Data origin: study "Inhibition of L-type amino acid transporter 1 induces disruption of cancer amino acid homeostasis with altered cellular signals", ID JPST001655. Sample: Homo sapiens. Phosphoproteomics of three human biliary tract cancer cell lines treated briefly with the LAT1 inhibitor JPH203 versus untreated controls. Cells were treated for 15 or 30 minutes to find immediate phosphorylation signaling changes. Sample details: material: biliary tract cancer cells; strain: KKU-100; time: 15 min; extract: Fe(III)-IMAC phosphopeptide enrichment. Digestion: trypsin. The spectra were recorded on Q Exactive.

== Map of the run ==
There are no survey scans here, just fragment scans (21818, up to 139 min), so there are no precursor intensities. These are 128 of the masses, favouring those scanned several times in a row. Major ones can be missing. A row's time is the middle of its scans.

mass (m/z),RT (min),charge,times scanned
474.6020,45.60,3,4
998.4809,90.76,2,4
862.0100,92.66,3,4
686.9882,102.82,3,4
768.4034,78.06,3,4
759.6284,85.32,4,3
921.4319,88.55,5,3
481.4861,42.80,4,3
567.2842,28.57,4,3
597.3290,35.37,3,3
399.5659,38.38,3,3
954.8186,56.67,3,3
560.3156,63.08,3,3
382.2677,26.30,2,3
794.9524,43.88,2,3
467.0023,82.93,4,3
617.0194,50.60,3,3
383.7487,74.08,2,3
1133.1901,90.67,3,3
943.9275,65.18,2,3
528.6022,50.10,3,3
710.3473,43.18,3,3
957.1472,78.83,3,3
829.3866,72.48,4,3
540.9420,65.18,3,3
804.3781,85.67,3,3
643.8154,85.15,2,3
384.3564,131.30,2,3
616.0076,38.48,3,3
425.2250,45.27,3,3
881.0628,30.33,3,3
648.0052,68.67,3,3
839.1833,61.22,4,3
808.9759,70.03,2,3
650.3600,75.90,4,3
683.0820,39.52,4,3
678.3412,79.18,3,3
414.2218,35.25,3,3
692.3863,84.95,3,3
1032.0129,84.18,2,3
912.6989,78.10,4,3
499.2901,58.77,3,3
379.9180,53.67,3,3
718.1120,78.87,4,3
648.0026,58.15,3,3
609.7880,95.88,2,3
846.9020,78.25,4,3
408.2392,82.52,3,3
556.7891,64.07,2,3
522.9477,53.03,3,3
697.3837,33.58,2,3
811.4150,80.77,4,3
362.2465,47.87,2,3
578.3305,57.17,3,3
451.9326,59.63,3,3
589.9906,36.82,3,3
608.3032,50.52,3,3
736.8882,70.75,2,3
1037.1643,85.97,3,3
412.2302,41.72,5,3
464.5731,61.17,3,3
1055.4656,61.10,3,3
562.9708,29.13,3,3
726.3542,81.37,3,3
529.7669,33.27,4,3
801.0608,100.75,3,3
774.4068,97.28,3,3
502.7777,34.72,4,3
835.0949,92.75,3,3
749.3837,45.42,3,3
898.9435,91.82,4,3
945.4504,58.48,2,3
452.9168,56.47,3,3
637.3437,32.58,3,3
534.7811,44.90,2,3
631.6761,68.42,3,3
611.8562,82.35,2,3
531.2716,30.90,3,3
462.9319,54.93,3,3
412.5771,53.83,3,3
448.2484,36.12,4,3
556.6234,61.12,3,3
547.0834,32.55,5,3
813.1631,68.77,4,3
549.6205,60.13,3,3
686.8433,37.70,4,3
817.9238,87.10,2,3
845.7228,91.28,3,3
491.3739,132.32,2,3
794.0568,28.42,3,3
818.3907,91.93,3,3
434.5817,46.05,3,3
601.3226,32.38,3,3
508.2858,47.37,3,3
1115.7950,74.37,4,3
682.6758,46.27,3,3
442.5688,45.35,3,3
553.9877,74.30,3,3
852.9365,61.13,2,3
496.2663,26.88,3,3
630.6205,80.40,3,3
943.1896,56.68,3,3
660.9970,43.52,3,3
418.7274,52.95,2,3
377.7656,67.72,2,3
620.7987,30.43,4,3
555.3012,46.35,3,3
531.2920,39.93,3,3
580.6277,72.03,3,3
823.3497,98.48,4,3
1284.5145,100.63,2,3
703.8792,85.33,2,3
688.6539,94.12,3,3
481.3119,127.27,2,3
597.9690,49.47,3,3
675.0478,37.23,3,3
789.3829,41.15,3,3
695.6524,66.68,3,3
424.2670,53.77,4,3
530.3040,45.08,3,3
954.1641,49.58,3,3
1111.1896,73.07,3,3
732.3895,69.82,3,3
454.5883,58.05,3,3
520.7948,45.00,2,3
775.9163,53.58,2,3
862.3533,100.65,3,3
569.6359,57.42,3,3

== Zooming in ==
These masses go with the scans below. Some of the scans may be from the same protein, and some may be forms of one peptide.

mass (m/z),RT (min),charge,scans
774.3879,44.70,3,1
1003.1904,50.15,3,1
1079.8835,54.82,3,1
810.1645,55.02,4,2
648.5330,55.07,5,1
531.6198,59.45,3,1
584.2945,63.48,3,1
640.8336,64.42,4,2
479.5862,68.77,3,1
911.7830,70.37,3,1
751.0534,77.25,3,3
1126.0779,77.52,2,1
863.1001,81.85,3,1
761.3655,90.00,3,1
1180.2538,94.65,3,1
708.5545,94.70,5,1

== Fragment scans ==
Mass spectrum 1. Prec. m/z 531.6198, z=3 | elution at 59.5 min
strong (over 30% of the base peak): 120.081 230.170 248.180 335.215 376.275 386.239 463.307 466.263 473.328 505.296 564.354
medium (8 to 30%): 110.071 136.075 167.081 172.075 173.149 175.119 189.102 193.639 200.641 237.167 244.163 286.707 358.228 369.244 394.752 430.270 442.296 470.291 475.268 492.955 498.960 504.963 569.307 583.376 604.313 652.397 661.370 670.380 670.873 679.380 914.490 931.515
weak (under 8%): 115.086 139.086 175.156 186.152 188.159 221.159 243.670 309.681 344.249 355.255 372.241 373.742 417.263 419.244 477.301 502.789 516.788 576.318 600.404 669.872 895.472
Likeliest peptide: (tmt)-RTLS(ph)FDTSK(tmt) 99%
Fragment ions:
m/z 120.081: imm(F)
m/z 193.639: b_1^2
m/z 230.170: intact tag
m/z 244.163: b_2^2
m/z 335.215: b_4-H3PO4^2
m/z 376.275: y_1
m/z 463.307: y_2
m/z 466.263: b_6-H3PO4^2
m/z 470.291: b_2-NH3
m/z 498.960: precursor-H3PO4^3
m/z 516.788: b_7-H3PO4^2
m/z 564.354: y_3
m/z 583.376: b_3-NH3
m/z 600.404: b_3
m/z 661.370: y_4-H2O
m/z 679.380: y_4
m/z 895.472: y_6-H3PO4
m/z 931.515: b_6-H3PO4

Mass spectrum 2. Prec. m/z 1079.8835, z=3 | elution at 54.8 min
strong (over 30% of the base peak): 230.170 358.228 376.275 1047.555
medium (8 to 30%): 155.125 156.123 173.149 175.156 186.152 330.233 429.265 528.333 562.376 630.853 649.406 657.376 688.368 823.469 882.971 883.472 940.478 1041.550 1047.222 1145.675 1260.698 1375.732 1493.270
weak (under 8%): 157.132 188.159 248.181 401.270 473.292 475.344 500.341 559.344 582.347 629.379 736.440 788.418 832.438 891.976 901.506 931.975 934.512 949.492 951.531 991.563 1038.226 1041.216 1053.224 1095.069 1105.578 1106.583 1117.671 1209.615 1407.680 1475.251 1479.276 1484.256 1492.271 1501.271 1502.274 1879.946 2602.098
Likeliest peptide: (tmt)-QAVEMK(tmt)N(deam)DK(tmt)S(ph)EEEQSSSSVK(tmt) 90%
Fragment ions:
m/z 230.170: intact tag
m/z 330.233: a_1
m/z 358.228: b_1
m/z 376.275: y_1
m/z 401.270: a_2
m/z 429.265: b_2
m/z 473.292: internal K(tmt)N(deam)
m/z 475.344: y_2
m/z 500.341: a_3
m/z 528.333: b_3
m/z 562.376: y_3
m/z 629.379: a_4
m/z 630.853: b_7^2
m/z 649.406: y_4
m/z 657.376: b_4
m/z 688.368: b_8^2
m/z 736.440: y_5
m/z 788.418: b_5
m/z 823.469: y_6
m/z 882.971: y_12-H3PO4^2
m/z 883.472: y_12-H3PO4^2 13C
m/z 901.506: b_10-H3PO4^2
m/z 934.512: y_7-NH3
m/z 940.478: y_13-H3PO4^2
m/z 951.531: y_7
m/z 1047.222: precursor-H3PO4^3
m/z 1047.555: precursor-H3PO4^3 13C
m/z 1095.069: b_13-H3PO4^2
m/z 1145.675: b_6
m/z 1209.615: y_9
m/z 1260.698: b_7
m/z 1375.732: b_8
m/z 1407.680: y_11-H3PO4
m/z 1879.946: y_13-H3PO4

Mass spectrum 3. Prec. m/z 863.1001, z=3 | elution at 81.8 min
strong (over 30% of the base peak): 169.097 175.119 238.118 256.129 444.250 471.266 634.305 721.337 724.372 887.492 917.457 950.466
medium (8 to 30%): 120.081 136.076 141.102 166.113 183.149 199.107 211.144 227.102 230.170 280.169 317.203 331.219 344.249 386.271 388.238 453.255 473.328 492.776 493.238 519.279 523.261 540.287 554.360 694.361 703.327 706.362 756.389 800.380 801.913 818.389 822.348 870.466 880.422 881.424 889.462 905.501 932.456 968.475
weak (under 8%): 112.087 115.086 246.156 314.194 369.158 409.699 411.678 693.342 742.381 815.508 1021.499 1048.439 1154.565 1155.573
Likeliest peptide: (tmt)-RVS(ph)FADPIYQAGLADDIDRR 90%
Fragment ions:
m/z 112.087: imm(R-NH3)
m/z 120.081: imm(F)
m/z 136.076: imm(Y)
m/z 166.113: y_2^2
m/z 175.119: y_1
m/z 230.170: intact tag
m/z 280.169: y_4^2
m/z 314.194: y_2-NH3
m/z 331.219: y_2
m/z 386.271: b_1
m/z 444.250: b_6-H3PO4^2
m/z 492.776: b_7-H3PO4^2
m/z 493.238: b_6^2
m/z 554.360: b_3-H3PO4
m/z 801.913: y_14^2
m/z 887.492: b_6-H3PO4
m/z 968.475: y_17^2

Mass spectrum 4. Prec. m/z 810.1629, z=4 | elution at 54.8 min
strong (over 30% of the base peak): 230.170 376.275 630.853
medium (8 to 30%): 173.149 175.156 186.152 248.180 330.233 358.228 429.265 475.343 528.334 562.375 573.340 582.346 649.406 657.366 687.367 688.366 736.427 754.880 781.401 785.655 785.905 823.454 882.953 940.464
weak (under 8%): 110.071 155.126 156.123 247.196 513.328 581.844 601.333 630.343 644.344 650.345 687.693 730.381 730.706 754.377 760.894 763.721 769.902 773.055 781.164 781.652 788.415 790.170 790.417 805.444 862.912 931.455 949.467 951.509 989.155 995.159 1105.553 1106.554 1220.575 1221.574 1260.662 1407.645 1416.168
Same neutral mass as scan 2, at another charge and at about the same time. A modification may sit on another residue here, which would move the fragments between the two sites. The peaks in common include scan 2's b_3, b_5, b_7^2, b_8^2, y_1, y_2, y_3 and y_4.
Likeliest peptide: (tmt)-QAVEMK(tmt)N(deam)DK(tmt)SEEEQS(ph)SSSVK(tmt) 85%
Fragment ions:
m/z 230.170: intact tag
m/z 330.233: a_1
m/z 358.228: b_1
m/z 376.275: y_1
m/z 429.265: b_2
m/z 475.343: y_2
m/z 528.334: b_3
m/z 562.375: y_3
m/z 573.340: b_6^2
m/z 630.853: b_7^2
m/z 649.406: y_4
m/z 688.366: b_8^2
m/z 788.415: b_5

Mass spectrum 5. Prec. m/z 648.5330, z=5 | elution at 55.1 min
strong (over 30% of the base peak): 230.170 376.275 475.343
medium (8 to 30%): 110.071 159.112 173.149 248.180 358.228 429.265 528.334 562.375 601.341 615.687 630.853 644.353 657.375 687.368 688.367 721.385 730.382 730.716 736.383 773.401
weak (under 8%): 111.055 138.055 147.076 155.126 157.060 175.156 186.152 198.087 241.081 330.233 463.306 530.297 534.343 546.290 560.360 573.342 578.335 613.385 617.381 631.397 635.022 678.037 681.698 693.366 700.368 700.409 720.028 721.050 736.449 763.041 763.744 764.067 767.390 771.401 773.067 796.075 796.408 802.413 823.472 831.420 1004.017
Likeliest peptide: (tmt)-QAVEMK(tmt)N(deam)DK(tmt)S(ph)EEEQSSSSVK(tmt) via the M+1 peak 85%
Fragment ions:
m/z 230.170: intact tag
m/z 330.233: a_1
m/z 358.228: b_1
m/z 376.275: y_1
m/z 429.265: b_2
m/z 475.343: y_2
m/z 528.334: b_3
m/z 562.375: y_3
m/z 573.342: b_6^2
m/z 578.335: b_9^3
m/z 630.853: b_7^2
m/z 631.397: y_4-H2O
m/z 657.375: b_4
m/z 688.367: b_8^2
m/z 720.028: b_12^3
m/z 763.041: b_13^3
m/z 823.472: y_6

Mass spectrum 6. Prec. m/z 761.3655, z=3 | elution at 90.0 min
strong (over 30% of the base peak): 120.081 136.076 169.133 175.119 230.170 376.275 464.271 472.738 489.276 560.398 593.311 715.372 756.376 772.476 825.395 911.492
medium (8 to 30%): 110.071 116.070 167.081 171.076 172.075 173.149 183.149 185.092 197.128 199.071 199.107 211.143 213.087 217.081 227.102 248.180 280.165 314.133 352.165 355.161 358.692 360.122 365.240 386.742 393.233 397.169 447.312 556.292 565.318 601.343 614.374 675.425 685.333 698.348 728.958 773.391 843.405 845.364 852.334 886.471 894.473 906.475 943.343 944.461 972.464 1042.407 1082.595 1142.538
Likeliest peptide: (tmt)-YAEYSFTS(ph)LPVPESNLR 50% / (tmt)-YAEYSFT(ph)SLPVPESNLR 35%
Fragment ions for the leading candidate:
m/z 120.081: imm(F)
m/z 136.076: imm(Y)
m/z 169.133: internal PV-CO
m/z 175.119: y_1
m/z 183.149: internal LP-CO
m/z 197.128: internal PV
m/z 199.071: internal ES-H2O
m/z 199.107: internal PE-CO
m/z 211.143: internal LP
m/z 217.081: internal ES
m/z 227.102: internal PE
m/z 230.170: intact tag
m/z 314.133: internal PES
m/z 365.240: a_1
m/z 393.233: b_1
m/z 464.271: b_2
m/z 489.276: y_4
m/z 565.318: a_3
m/z 593.311: b_3
m/z 698.348: y_6-NH3
m/z 715.372: y_6
m/z 756.376: b_4
m/z 825.395: b_5-H2O
m/z 843.405: b_5
m/z 894.473: y_8-NH3
m/z 911.492: y_8
m/z 972.464: b_6-H2O

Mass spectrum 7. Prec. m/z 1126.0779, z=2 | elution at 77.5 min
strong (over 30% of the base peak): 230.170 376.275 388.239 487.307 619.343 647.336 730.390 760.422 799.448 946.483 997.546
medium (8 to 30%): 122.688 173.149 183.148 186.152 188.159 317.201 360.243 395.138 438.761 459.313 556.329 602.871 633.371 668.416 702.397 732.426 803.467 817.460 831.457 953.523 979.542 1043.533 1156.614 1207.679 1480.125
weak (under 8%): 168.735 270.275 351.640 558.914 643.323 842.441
Likeliest peptide: (tmt)-SAVC(cam)IADPLPTPS(ph)QEK(tmt) 75% / (tmt)-SAVC(cam)IADPLPT(ph)PSQEK(tmt) 20%
Fragment ions for the leading candidate:
m/z 230.170: intact tag
m/z 317.201: b_1
m/z 360.243: a_2
m/z 376.275: y_1
m/z 388.239: b_2
m/z 459.313: a_3
m/z 487.307: b_3
m/z 619.343: a_4
m/z 633.371: y_3
m/z 647.336: b_4
m/z 702.397: y_4-H3PO4
m/z 732.426: a_5
m/z 760.422: b_5
m/z 799.448: y_5-H3PO4
m/z 803.467: a_6
m/z 831.457: b_6
m/z 946.483: b_7
m/z 997.546: y_7-H3PO4
m/z 1043.533: b_8
m/z 1156.614: b_9
m/z 1207.679: y_9-H3PO4

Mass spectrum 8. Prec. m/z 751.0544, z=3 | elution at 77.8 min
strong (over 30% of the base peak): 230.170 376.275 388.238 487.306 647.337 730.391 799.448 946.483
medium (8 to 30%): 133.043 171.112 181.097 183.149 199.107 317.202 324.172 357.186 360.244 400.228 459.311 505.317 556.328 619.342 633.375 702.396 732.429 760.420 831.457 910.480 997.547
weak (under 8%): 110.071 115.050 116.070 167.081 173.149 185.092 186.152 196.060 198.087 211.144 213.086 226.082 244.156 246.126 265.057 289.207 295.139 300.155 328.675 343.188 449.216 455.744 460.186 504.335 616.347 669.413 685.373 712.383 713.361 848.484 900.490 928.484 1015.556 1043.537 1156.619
Likeliest peptide: (tmt)-SAVC(cam)IADPLPTPS(ph)QEK(tmt) 99%
Fragment ions:
m/z 133.043: imm(C(cam))
m/z 171.112: internal AV
m/z 181.097: internal PT-H2O
m/z 183.149: internal PL-CO
m/z 185.092: internal DP-CO
m/z 199.107: internal PT
m/z 211.144: internal PL
m/z 213.086: internal DP
m/z 230.170: intact tag
m/z 244.156: y_2-H2O^2
m/z 265.057: internal PS(ph)
m/z 289.207: a_1
m/z 300.155: internal IAD
m/z 317.202: b_1
m/z 360.244: a_2
m/z 376.275: y_1
m/z 388.238: b_2
m/z 400.228: y_5-H3PO4^2
m/z 449.216: y_5^2
m/z 459.311: a_3
m/z 460.186: internal C(cam)IAD
m/z 487.306: b_3
m/z 505.317: y_2
m/z 616.347: y_3-NH3
m/z 619.342: a_4
m/z 633.375: y_3
m/z 647.337: b_4
m/z 702.396: y_4-H3PO4
m/z 732.429: a_5
m/z 760.420: b_5
m/z 799.448: y_5-H3PO4
m/z 831.457: b_6
m/z 900.490: y_6-H3PO4
m/z 946.483: b_7
m/z 997.547: y_7-H3PO4
m/z 1043.537: b_8
m/z 1156.619: b_9

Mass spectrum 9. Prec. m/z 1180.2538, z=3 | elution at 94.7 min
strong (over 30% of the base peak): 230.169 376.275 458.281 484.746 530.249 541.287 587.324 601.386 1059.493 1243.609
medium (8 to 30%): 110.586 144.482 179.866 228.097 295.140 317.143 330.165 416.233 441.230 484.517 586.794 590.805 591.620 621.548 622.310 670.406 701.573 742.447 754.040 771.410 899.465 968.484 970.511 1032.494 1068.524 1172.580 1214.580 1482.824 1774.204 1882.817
Likeliest peptide: (tmt)-VEEPSQC(cam)LASGTAISELIIEDNNAS(ph)PQK(tmt) 85%
Fragment ions:
m/z 230.169: intact tag
m/z 317.143: internal ASGT
m/z 330.165: internal ISE
m/z 376.275: y_1
m/z 458.281: b_2
m/z 587.324: b_3
m/z 601.386: y_3
m/z 670.406: y_4-H3PO4
m/z 771.410: b_5
m/z 899.465: b_6
m/z 1059.493: b_7
m/z 1172.580: b_8
m/z 1243.609: b_9

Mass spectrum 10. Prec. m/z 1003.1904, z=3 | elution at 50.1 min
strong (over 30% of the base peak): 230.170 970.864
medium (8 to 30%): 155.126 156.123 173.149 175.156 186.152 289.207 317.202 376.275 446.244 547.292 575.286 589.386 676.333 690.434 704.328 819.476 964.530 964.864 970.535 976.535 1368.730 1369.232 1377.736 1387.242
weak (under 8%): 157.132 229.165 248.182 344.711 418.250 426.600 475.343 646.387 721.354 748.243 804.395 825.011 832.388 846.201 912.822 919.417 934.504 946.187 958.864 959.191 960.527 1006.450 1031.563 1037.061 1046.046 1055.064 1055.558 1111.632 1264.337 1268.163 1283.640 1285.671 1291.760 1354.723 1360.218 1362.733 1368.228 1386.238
Likeliest peptide: (tmt)-SEEEQSSS(ph)SVK(tmt)K(tmt)DETNVK(tmt) 50% / (tmt)-SEEEQSSSS(ph)VK(tmt)K(tmt)DETNVK(tmt) 45% / (tmt)-SEEEQSS(ph)SSVK(tmt)K(tmt)DETNVK(tmt) 5%
Fragment ions for the leading candidate:
m/z 230.170: intact tag
m/z 289.207: a_1
m/z 317.202: b_1
m/z 376.275: y_1
m/z 418.250: a_2
m/z 446.244: b_2
m/z 475.343: y_2
m/z 547.292: a_3
m/z 575.286: b_3
m/z 589.386: y_3
m/z 646.387: y_7^2
m/z 676.333: a_4
m/z 690.434: y_4
m/z 704.328: b_4
m/z 804.395: a_5
m/z 819.476: y_5
m/z 825.011: y_8^2
m/z 832.388: b_5
m/z 919.417: b_6
m/z 934.504: y_6
m/z 970.535: precursor-H3PO4^3
m/z 1006.450: b_7
m/z 1291.760: y_7

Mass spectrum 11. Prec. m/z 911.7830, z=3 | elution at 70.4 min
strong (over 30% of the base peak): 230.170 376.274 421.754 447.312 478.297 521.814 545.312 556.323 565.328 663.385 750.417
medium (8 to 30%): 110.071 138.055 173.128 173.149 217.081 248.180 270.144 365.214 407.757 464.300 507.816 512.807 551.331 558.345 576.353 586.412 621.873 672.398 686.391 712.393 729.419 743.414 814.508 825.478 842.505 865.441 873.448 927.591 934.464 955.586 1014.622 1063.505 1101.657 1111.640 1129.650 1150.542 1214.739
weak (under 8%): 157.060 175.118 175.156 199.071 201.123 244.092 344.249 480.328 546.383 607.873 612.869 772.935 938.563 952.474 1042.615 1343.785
Likeliest peptide: (tmt)-RASQGLLSSIENSES(ph)DSSEAK(tmt) 55% / (tmt)-RASQGLLSSIENS(ph)ESDSSEAK(tmt) 40%
Fragment ions for the leading candidate:
m/z 173.128: internal LS-CO
m/z 199.071: internal SE-H2O
m/z 201.123: internal LS
m/z 217.081: internal SE
m/z 230.170: intact tag
m/z 244.092: internal EN
m/z 365.214: b_5^2
m/z 376.274: y_1
m/z 421.754: b_6^2
m/z 447.312: y_2
m/z 478.297: b_7^2
m/z 512.807: b_8-H2O^2
m/z 521.814: b_8^2
m/z 556.323: b_9-H2O^2
m/z 558.345: y_3-H2O
m/z 565.328: b_9^2
m/z 576.353: y_3
m/z 612.869: b_10-H2O^2
m/z 621.873: b_10^2
m/z 663.385: y_4
m/z 672.398: b_4
m/z 686.391: b_11^2
m/z 712.393: b_5-NH3
m/z 729.419: b_5
m/z 743.414: b_12^2
m/z 750.417: y_5
m/z 814.508: a_6
m/z 825.478: b_6-NH3
m/z 842.505: b_6
m/z 865.441: y_6
m/z 927.591: a_7
m/z 934.464: y_7-H3PO4
m/z 938.563: b_7-NH3
m/z 955.586: b_7
m/z 1014.622: a_8
m/z 1042.615: b_8
m/z 1063.505: y_8-H3PO4
m/z 1101.657: a_9
m/z 1111.640: b_9-H2O
m/z 1129.650: b_9
m/z 1150.542: y_9-H3PO4

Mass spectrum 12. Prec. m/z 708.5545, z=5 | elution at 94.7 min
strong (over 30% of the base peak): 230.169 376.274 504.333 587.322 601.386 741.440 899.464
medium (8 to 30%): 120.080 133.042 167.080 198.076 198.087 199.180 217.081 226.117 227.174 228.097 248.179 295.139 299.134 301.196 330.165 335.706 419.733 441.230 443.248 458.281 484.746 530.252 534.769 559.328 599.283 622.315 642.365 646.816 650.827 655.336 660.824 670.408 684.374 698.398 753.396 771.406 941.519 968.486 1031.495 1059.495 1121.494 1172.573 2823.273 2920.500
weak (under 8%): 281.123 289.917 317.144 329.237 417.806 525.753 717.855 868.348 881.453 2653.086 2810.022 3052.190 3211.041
The same neutral mass as scan 9, in a different charge state and at about the same time. Recurring here: that scan's b_2, b_3, b_5, b_6, b_7, b_8, y_1 and y_3.
Likeliest peptide: (tmt)-VEEPSQC(cam)LASGTAISELIIEDNNAS(ph)PQK(tmt) 99%
Fragment ions:
m/z 133.042: imm(C(cam))
m/z 199.180: internal LI-CO
m/z 217.081: internal SE
m/z 226.117: internal PQ
m/z 227.174: internal LI
m/z 230.169: intact tag
m/z 301.196: y_3^2
m/z 317.144: internal ASGT
m/z 329.237: b_1
m/z 330.165: internal ISE
m/z 335.706: y_4-H3PO4^2
m/z 376.274: y_1
m/z 443.248: internal ISEL
m/z 458.281: b_2
m/z 504.333: y_2
m/z 559.328: a_3
m/z 587.322: b_3
m/z 601.386: y_3
m/z 670.408: y_4-H3PO4
m/z 684.374: b_4
m/z 741.440: y_5-H3PO4
m/z 753.396: b_5-H2O
m/z 771.406: b_5
m/z 881.453: b_6-H2O
m/z 899.464: b_6
m/z 1031.495: a_7
m/z 1059.495: b_7
m/z 1172.573: b_8

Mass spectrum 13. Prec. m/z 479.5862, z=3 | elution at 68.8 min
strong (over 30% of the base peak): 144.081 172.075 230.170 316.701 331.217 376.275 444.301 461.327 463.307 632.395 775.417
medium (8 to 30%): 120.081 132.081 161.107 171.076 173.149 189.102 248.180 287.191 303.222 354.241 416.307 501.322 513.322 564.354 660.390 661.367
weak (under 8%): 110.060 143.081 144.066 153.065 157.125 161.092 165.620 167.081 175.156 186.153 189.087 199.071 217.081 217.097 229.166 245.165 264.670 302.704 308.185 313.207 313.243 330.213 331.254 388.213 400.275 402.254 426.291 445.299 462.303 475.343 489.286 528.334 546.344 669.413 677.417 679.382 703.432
Compared with scan 1, the neutral mass is about 156.10 Da lighter. The peaks in common include scan 1's y_1, y_2, y_3 and y_4. Shifted by that mass: scan 1's b_3 to 444.301 (b_2 here).
Likeliest peptide: (tmt)-TLS(ph)FDTSK(tmt) 99%
Fragment ions:
m/z 120.081: imm(F)
m/z 161.092: internal TS-CO
m/z 171.076: internal TS-H2O
m/z 189.087: internal TS
m/z 199.071: internal DT-H2O
m/z 217.081: internal DT
m/z 230.170: intact tag
m/z 303.222: a_1
m/z 331.217: b_1
m/z 376.275: y_1
m/z 416.307: a_2
m/z 426.291: b_2-H2O
m/z 444.301: b_2
m/z 445.299: y_2-H2O
m/z 463.307: y_2
m/z 513.322: b_3-H3PO4
m/z 546.344: y_3-H2O
m/z 564.354: y_3
m/z 660.390: b_4-H3PO4
m/z 661.367: y_4-H2O
m/z 679.382: y_4
m/z 775.417: b_5-H3PO4

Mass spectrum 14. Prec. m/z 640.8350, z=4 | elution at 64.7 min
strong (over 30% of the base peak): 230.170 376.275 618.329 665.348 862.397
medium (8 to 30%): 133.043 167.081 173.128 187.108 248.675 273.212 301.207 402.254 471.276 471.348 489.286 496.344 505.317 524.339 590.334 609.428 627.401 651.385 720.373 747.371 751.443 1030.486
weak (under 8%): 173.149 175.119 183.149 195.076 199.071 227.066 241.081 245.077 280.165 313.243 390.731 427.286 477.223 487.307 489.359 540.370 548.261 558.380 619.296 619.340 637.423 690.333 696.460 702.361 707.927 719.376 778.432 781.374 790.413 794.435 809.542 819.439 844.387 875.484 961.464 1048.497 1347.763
Likeliest peptide: (tmt)-ATSEEDVSIK(tmt)S(ph)PIC(cam)EK(tmt) 99%
Fragment ions:
m/z 133.043: imm(C(cam))
m/z 187.108: internal VS
m/z 227.066: internal ED-H2O
m/z 230.170: intact tag
m/z 245.077: internal ED
m/z 273.212: a_1
m/z 301.207: b_1
m/z 376.275: y_1
m/z 402.254: b_2
m/z 471.276: b_3-H2O
m/z 471.348: internal IK(tmt)
m/z 487.307: y_2-H2O
m/z 489.286: b_3
m/z 505.317: y_2
m/z 540.370: internal SIK(tmt)-H2O
m/z 558.380: internal SIK(tmt)
m/z 590.334: a_4
m/z 618.329: b_4
m/z 651.385: y_7-H3PO4^2
m/z 665.348: y_3
m/z 707.927: y_8-H3PO4^2
m/z 719.376: a_5
m/z 747.371: b_5
m/z 751.443: y_9-H3PO4^2
m/z 778.432: y_4
m/z 794.435: b_11-H3PO4^2
m/z 844.387: b_6-H2O
m/z 862.397: b_6
m/z 875.484: y_5
m/z 961.464: b_7
m/z 1030.486: b_8-H2O
m/z 1048.497: b_8

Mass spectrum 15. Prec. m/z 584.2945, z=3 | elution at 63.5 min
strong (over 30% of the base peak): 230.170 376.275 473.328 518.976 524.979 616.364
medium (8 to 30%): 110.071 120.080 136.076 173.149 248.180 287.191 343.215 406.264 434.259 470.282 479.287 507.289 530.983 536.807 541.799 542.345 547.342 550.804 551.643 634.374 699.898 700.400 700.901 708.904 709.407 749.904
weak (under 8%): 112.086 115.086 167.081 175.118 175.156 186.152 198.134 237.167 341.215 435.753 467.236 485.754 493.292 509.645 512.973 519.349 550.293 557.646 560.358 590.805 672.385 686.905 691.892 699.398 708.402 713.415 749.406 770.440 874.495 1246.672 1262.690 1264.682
Likeliest peptide: (tmt)-GFLS(ph)PGSRS(ph)PK(tmt) 65% / (tmt)-GFLS(ph)PGS(ph)RSPK(tmt) 30%
Fragment ions for the leading candidate:
m/z 112.086: imm(R-NH3)
m/z 120.080: imm(F)
m/z 230.170: intact tag
m/z 237.167: y_2^2
m/z 287.191: b_1
m/z 376.275: y_1
m/z 406.264: a_2
m/z 434.259: b_2
m/z 470.282: y_7-H3PO4^2
m/z 473.328: y_2
m/z 507.289: b_8-H3PO4^2
m/z 519.349: a_3
m/z 542.345: y_3-H3PO4
m/z 547.342: b_3
m/z 616.364: b_4-H3PO4
m/z 713.415: b_5-H3PO4
m/z 770.440: b_6-H3PO4

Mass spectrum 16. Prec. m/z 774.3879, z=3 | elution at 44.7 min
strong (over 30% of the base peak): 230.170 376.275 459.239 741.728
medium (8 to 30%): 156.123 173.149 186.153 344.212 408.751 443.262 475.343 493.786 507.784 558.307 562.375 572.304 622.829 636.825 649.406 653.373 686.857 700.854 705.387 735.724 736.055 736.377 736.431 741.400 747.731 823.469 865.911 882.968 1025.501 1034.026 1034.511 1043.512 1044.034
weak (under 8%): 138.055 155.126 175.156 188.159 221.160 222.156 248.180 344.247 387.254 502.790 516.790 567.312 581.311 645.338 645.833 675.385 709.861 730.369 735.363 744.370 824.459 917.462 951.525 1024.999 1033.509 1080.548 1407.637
Compared with scan 4, the neutral mass is about 916.48 Da lighter. The peaks in common include that scan's y_1, y_2, y_3 and y_4.
Likeliest peptide: (tmt)-NDK(tmt)S(ph)EEEQSSSSVK(tmt) 99%
Fragment ions:
m/z 230.170: intact tag
m/z 344.212: b_1
m/z 376.275: y_1
m/z 408.751: b_3^2
m/z 443.262: b_4-H3PO4^2
m/z 459.239: b_2
m/z 475.343: y_2
m/z 507.784: b_5-H3PO4^2
m/z 562.375: y_3
m/z 572.304: b_6-H3PO4^2
m/z 636.825: b_7-H3PO4^2
m/z 649.406: y_4
m/z 700.854: b_8-H3PO4^2
m/z 736.431: y_5
m/z 741.728: precursor-H3PO4^3
m/z 744.370: b_9-H3PO4^2
m/z 823.469: y_6
m/z 882.968: y_12-H3PO4^2
m/z 951.525: y_7

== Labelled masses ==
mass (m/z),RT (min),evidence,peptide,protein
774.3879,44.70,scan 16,(tmt)-NDK(tmt)S(ph)EEEQSSSSVK(tmt),HNRNPC
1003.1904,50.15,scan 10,(tmt)-SEEEQSSS(ph)SVK(tmt)K(tmt)DETNVK(tmt) (site uncertain),HNRNPC
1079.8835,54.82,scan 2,(tmt)-QAVEMK(tmt)N(deam)DK(tmt)S(ph)EEEQSSSSVK(tmt),HNRNPC
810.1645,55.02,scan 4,(tmt)-QAVEMK(tmt)N(deam)DK(tmt)SEEEQS(ph)SSSVK(tmt),HNRNPC
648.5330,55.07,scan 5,(tmt)-QAVEMK(tmt)N(deam)DK(tmt)S(ph)EEEQSSSSVK(tmt) via the M+1 peak,HNRNPC
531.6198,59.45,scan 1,(tmt)-RTLS(ph)FDTSK(tmt),RAB11FIP2
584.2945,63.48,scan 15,(tmt)-GFLS(ph)PGSRS(ph)PK(tmt) (site uncertain),RIF1
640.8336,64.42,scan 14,(tmt)-ATSEEDVSIK(tmt)S(ph)PIC(cam)EK(tmt),RIF1
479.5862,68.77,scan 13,(tmt)-TLS(ph)FDTSK(tmt),RAB11FIP2
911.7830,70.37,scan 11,(tmt)-RASQGLLSSIENSES(ph)DSSEAK(tmt) (site uncertain),RIF1
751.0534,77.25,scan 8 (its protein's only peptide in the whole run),(tmt)-SAVC(cam)IADPLPTPS(ph)QEK(tmt),POP1 (rests on one peptide)
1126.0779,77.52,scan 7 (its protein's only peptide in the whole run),(tmt)-SAVC(cam)IADPLPTPS(ph)QEK(tmt) (site uncertain),POP1 (rests on one peptide)
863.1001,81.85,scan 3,(tmt)-RVS(ph)FADPIYQAGLADDIDRR,RIF1
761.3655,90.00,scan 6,(tmt)-YAEYSFTS(ph)LPVPESNLR (site uncertain),RIF1
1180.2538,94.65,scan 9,(tmt)-VEEPSQC(cam)LASGTAISELIIEDNNAS(ph)PQK(tmt),RIF1
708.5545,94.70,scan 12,(tmt)-VEEPSQC(cam)LASGTAISELIIEDNNAS(ph)PQK(tmt),RIF1

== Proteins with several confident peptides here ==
- Scans 1 and 13: 2 peptides of Rab11 family-interacting protein 2 (RAB11FIP2, Q7L804). These scans cover residues 274-282 of its 512 residues.
- Scans 2, 4, 5, 10 and 16: 3 peptides of Heterogeneous nuclear ribonucleoproteins C1/C2 (HNRNPC, P07910). These scans cover residues 224-250 of its 306 residues.
- Scans 3, 6, 9, 11, 12, 14 and 15: 6 peptides of Telomere-associated protein RIF1 (RIF1, Q5UIP0). These scans cover residues 1540-1560, 1606-1621, 1659-1675, 2120-2147, 2203-2222 and 2257-2267 of its 2472 residues.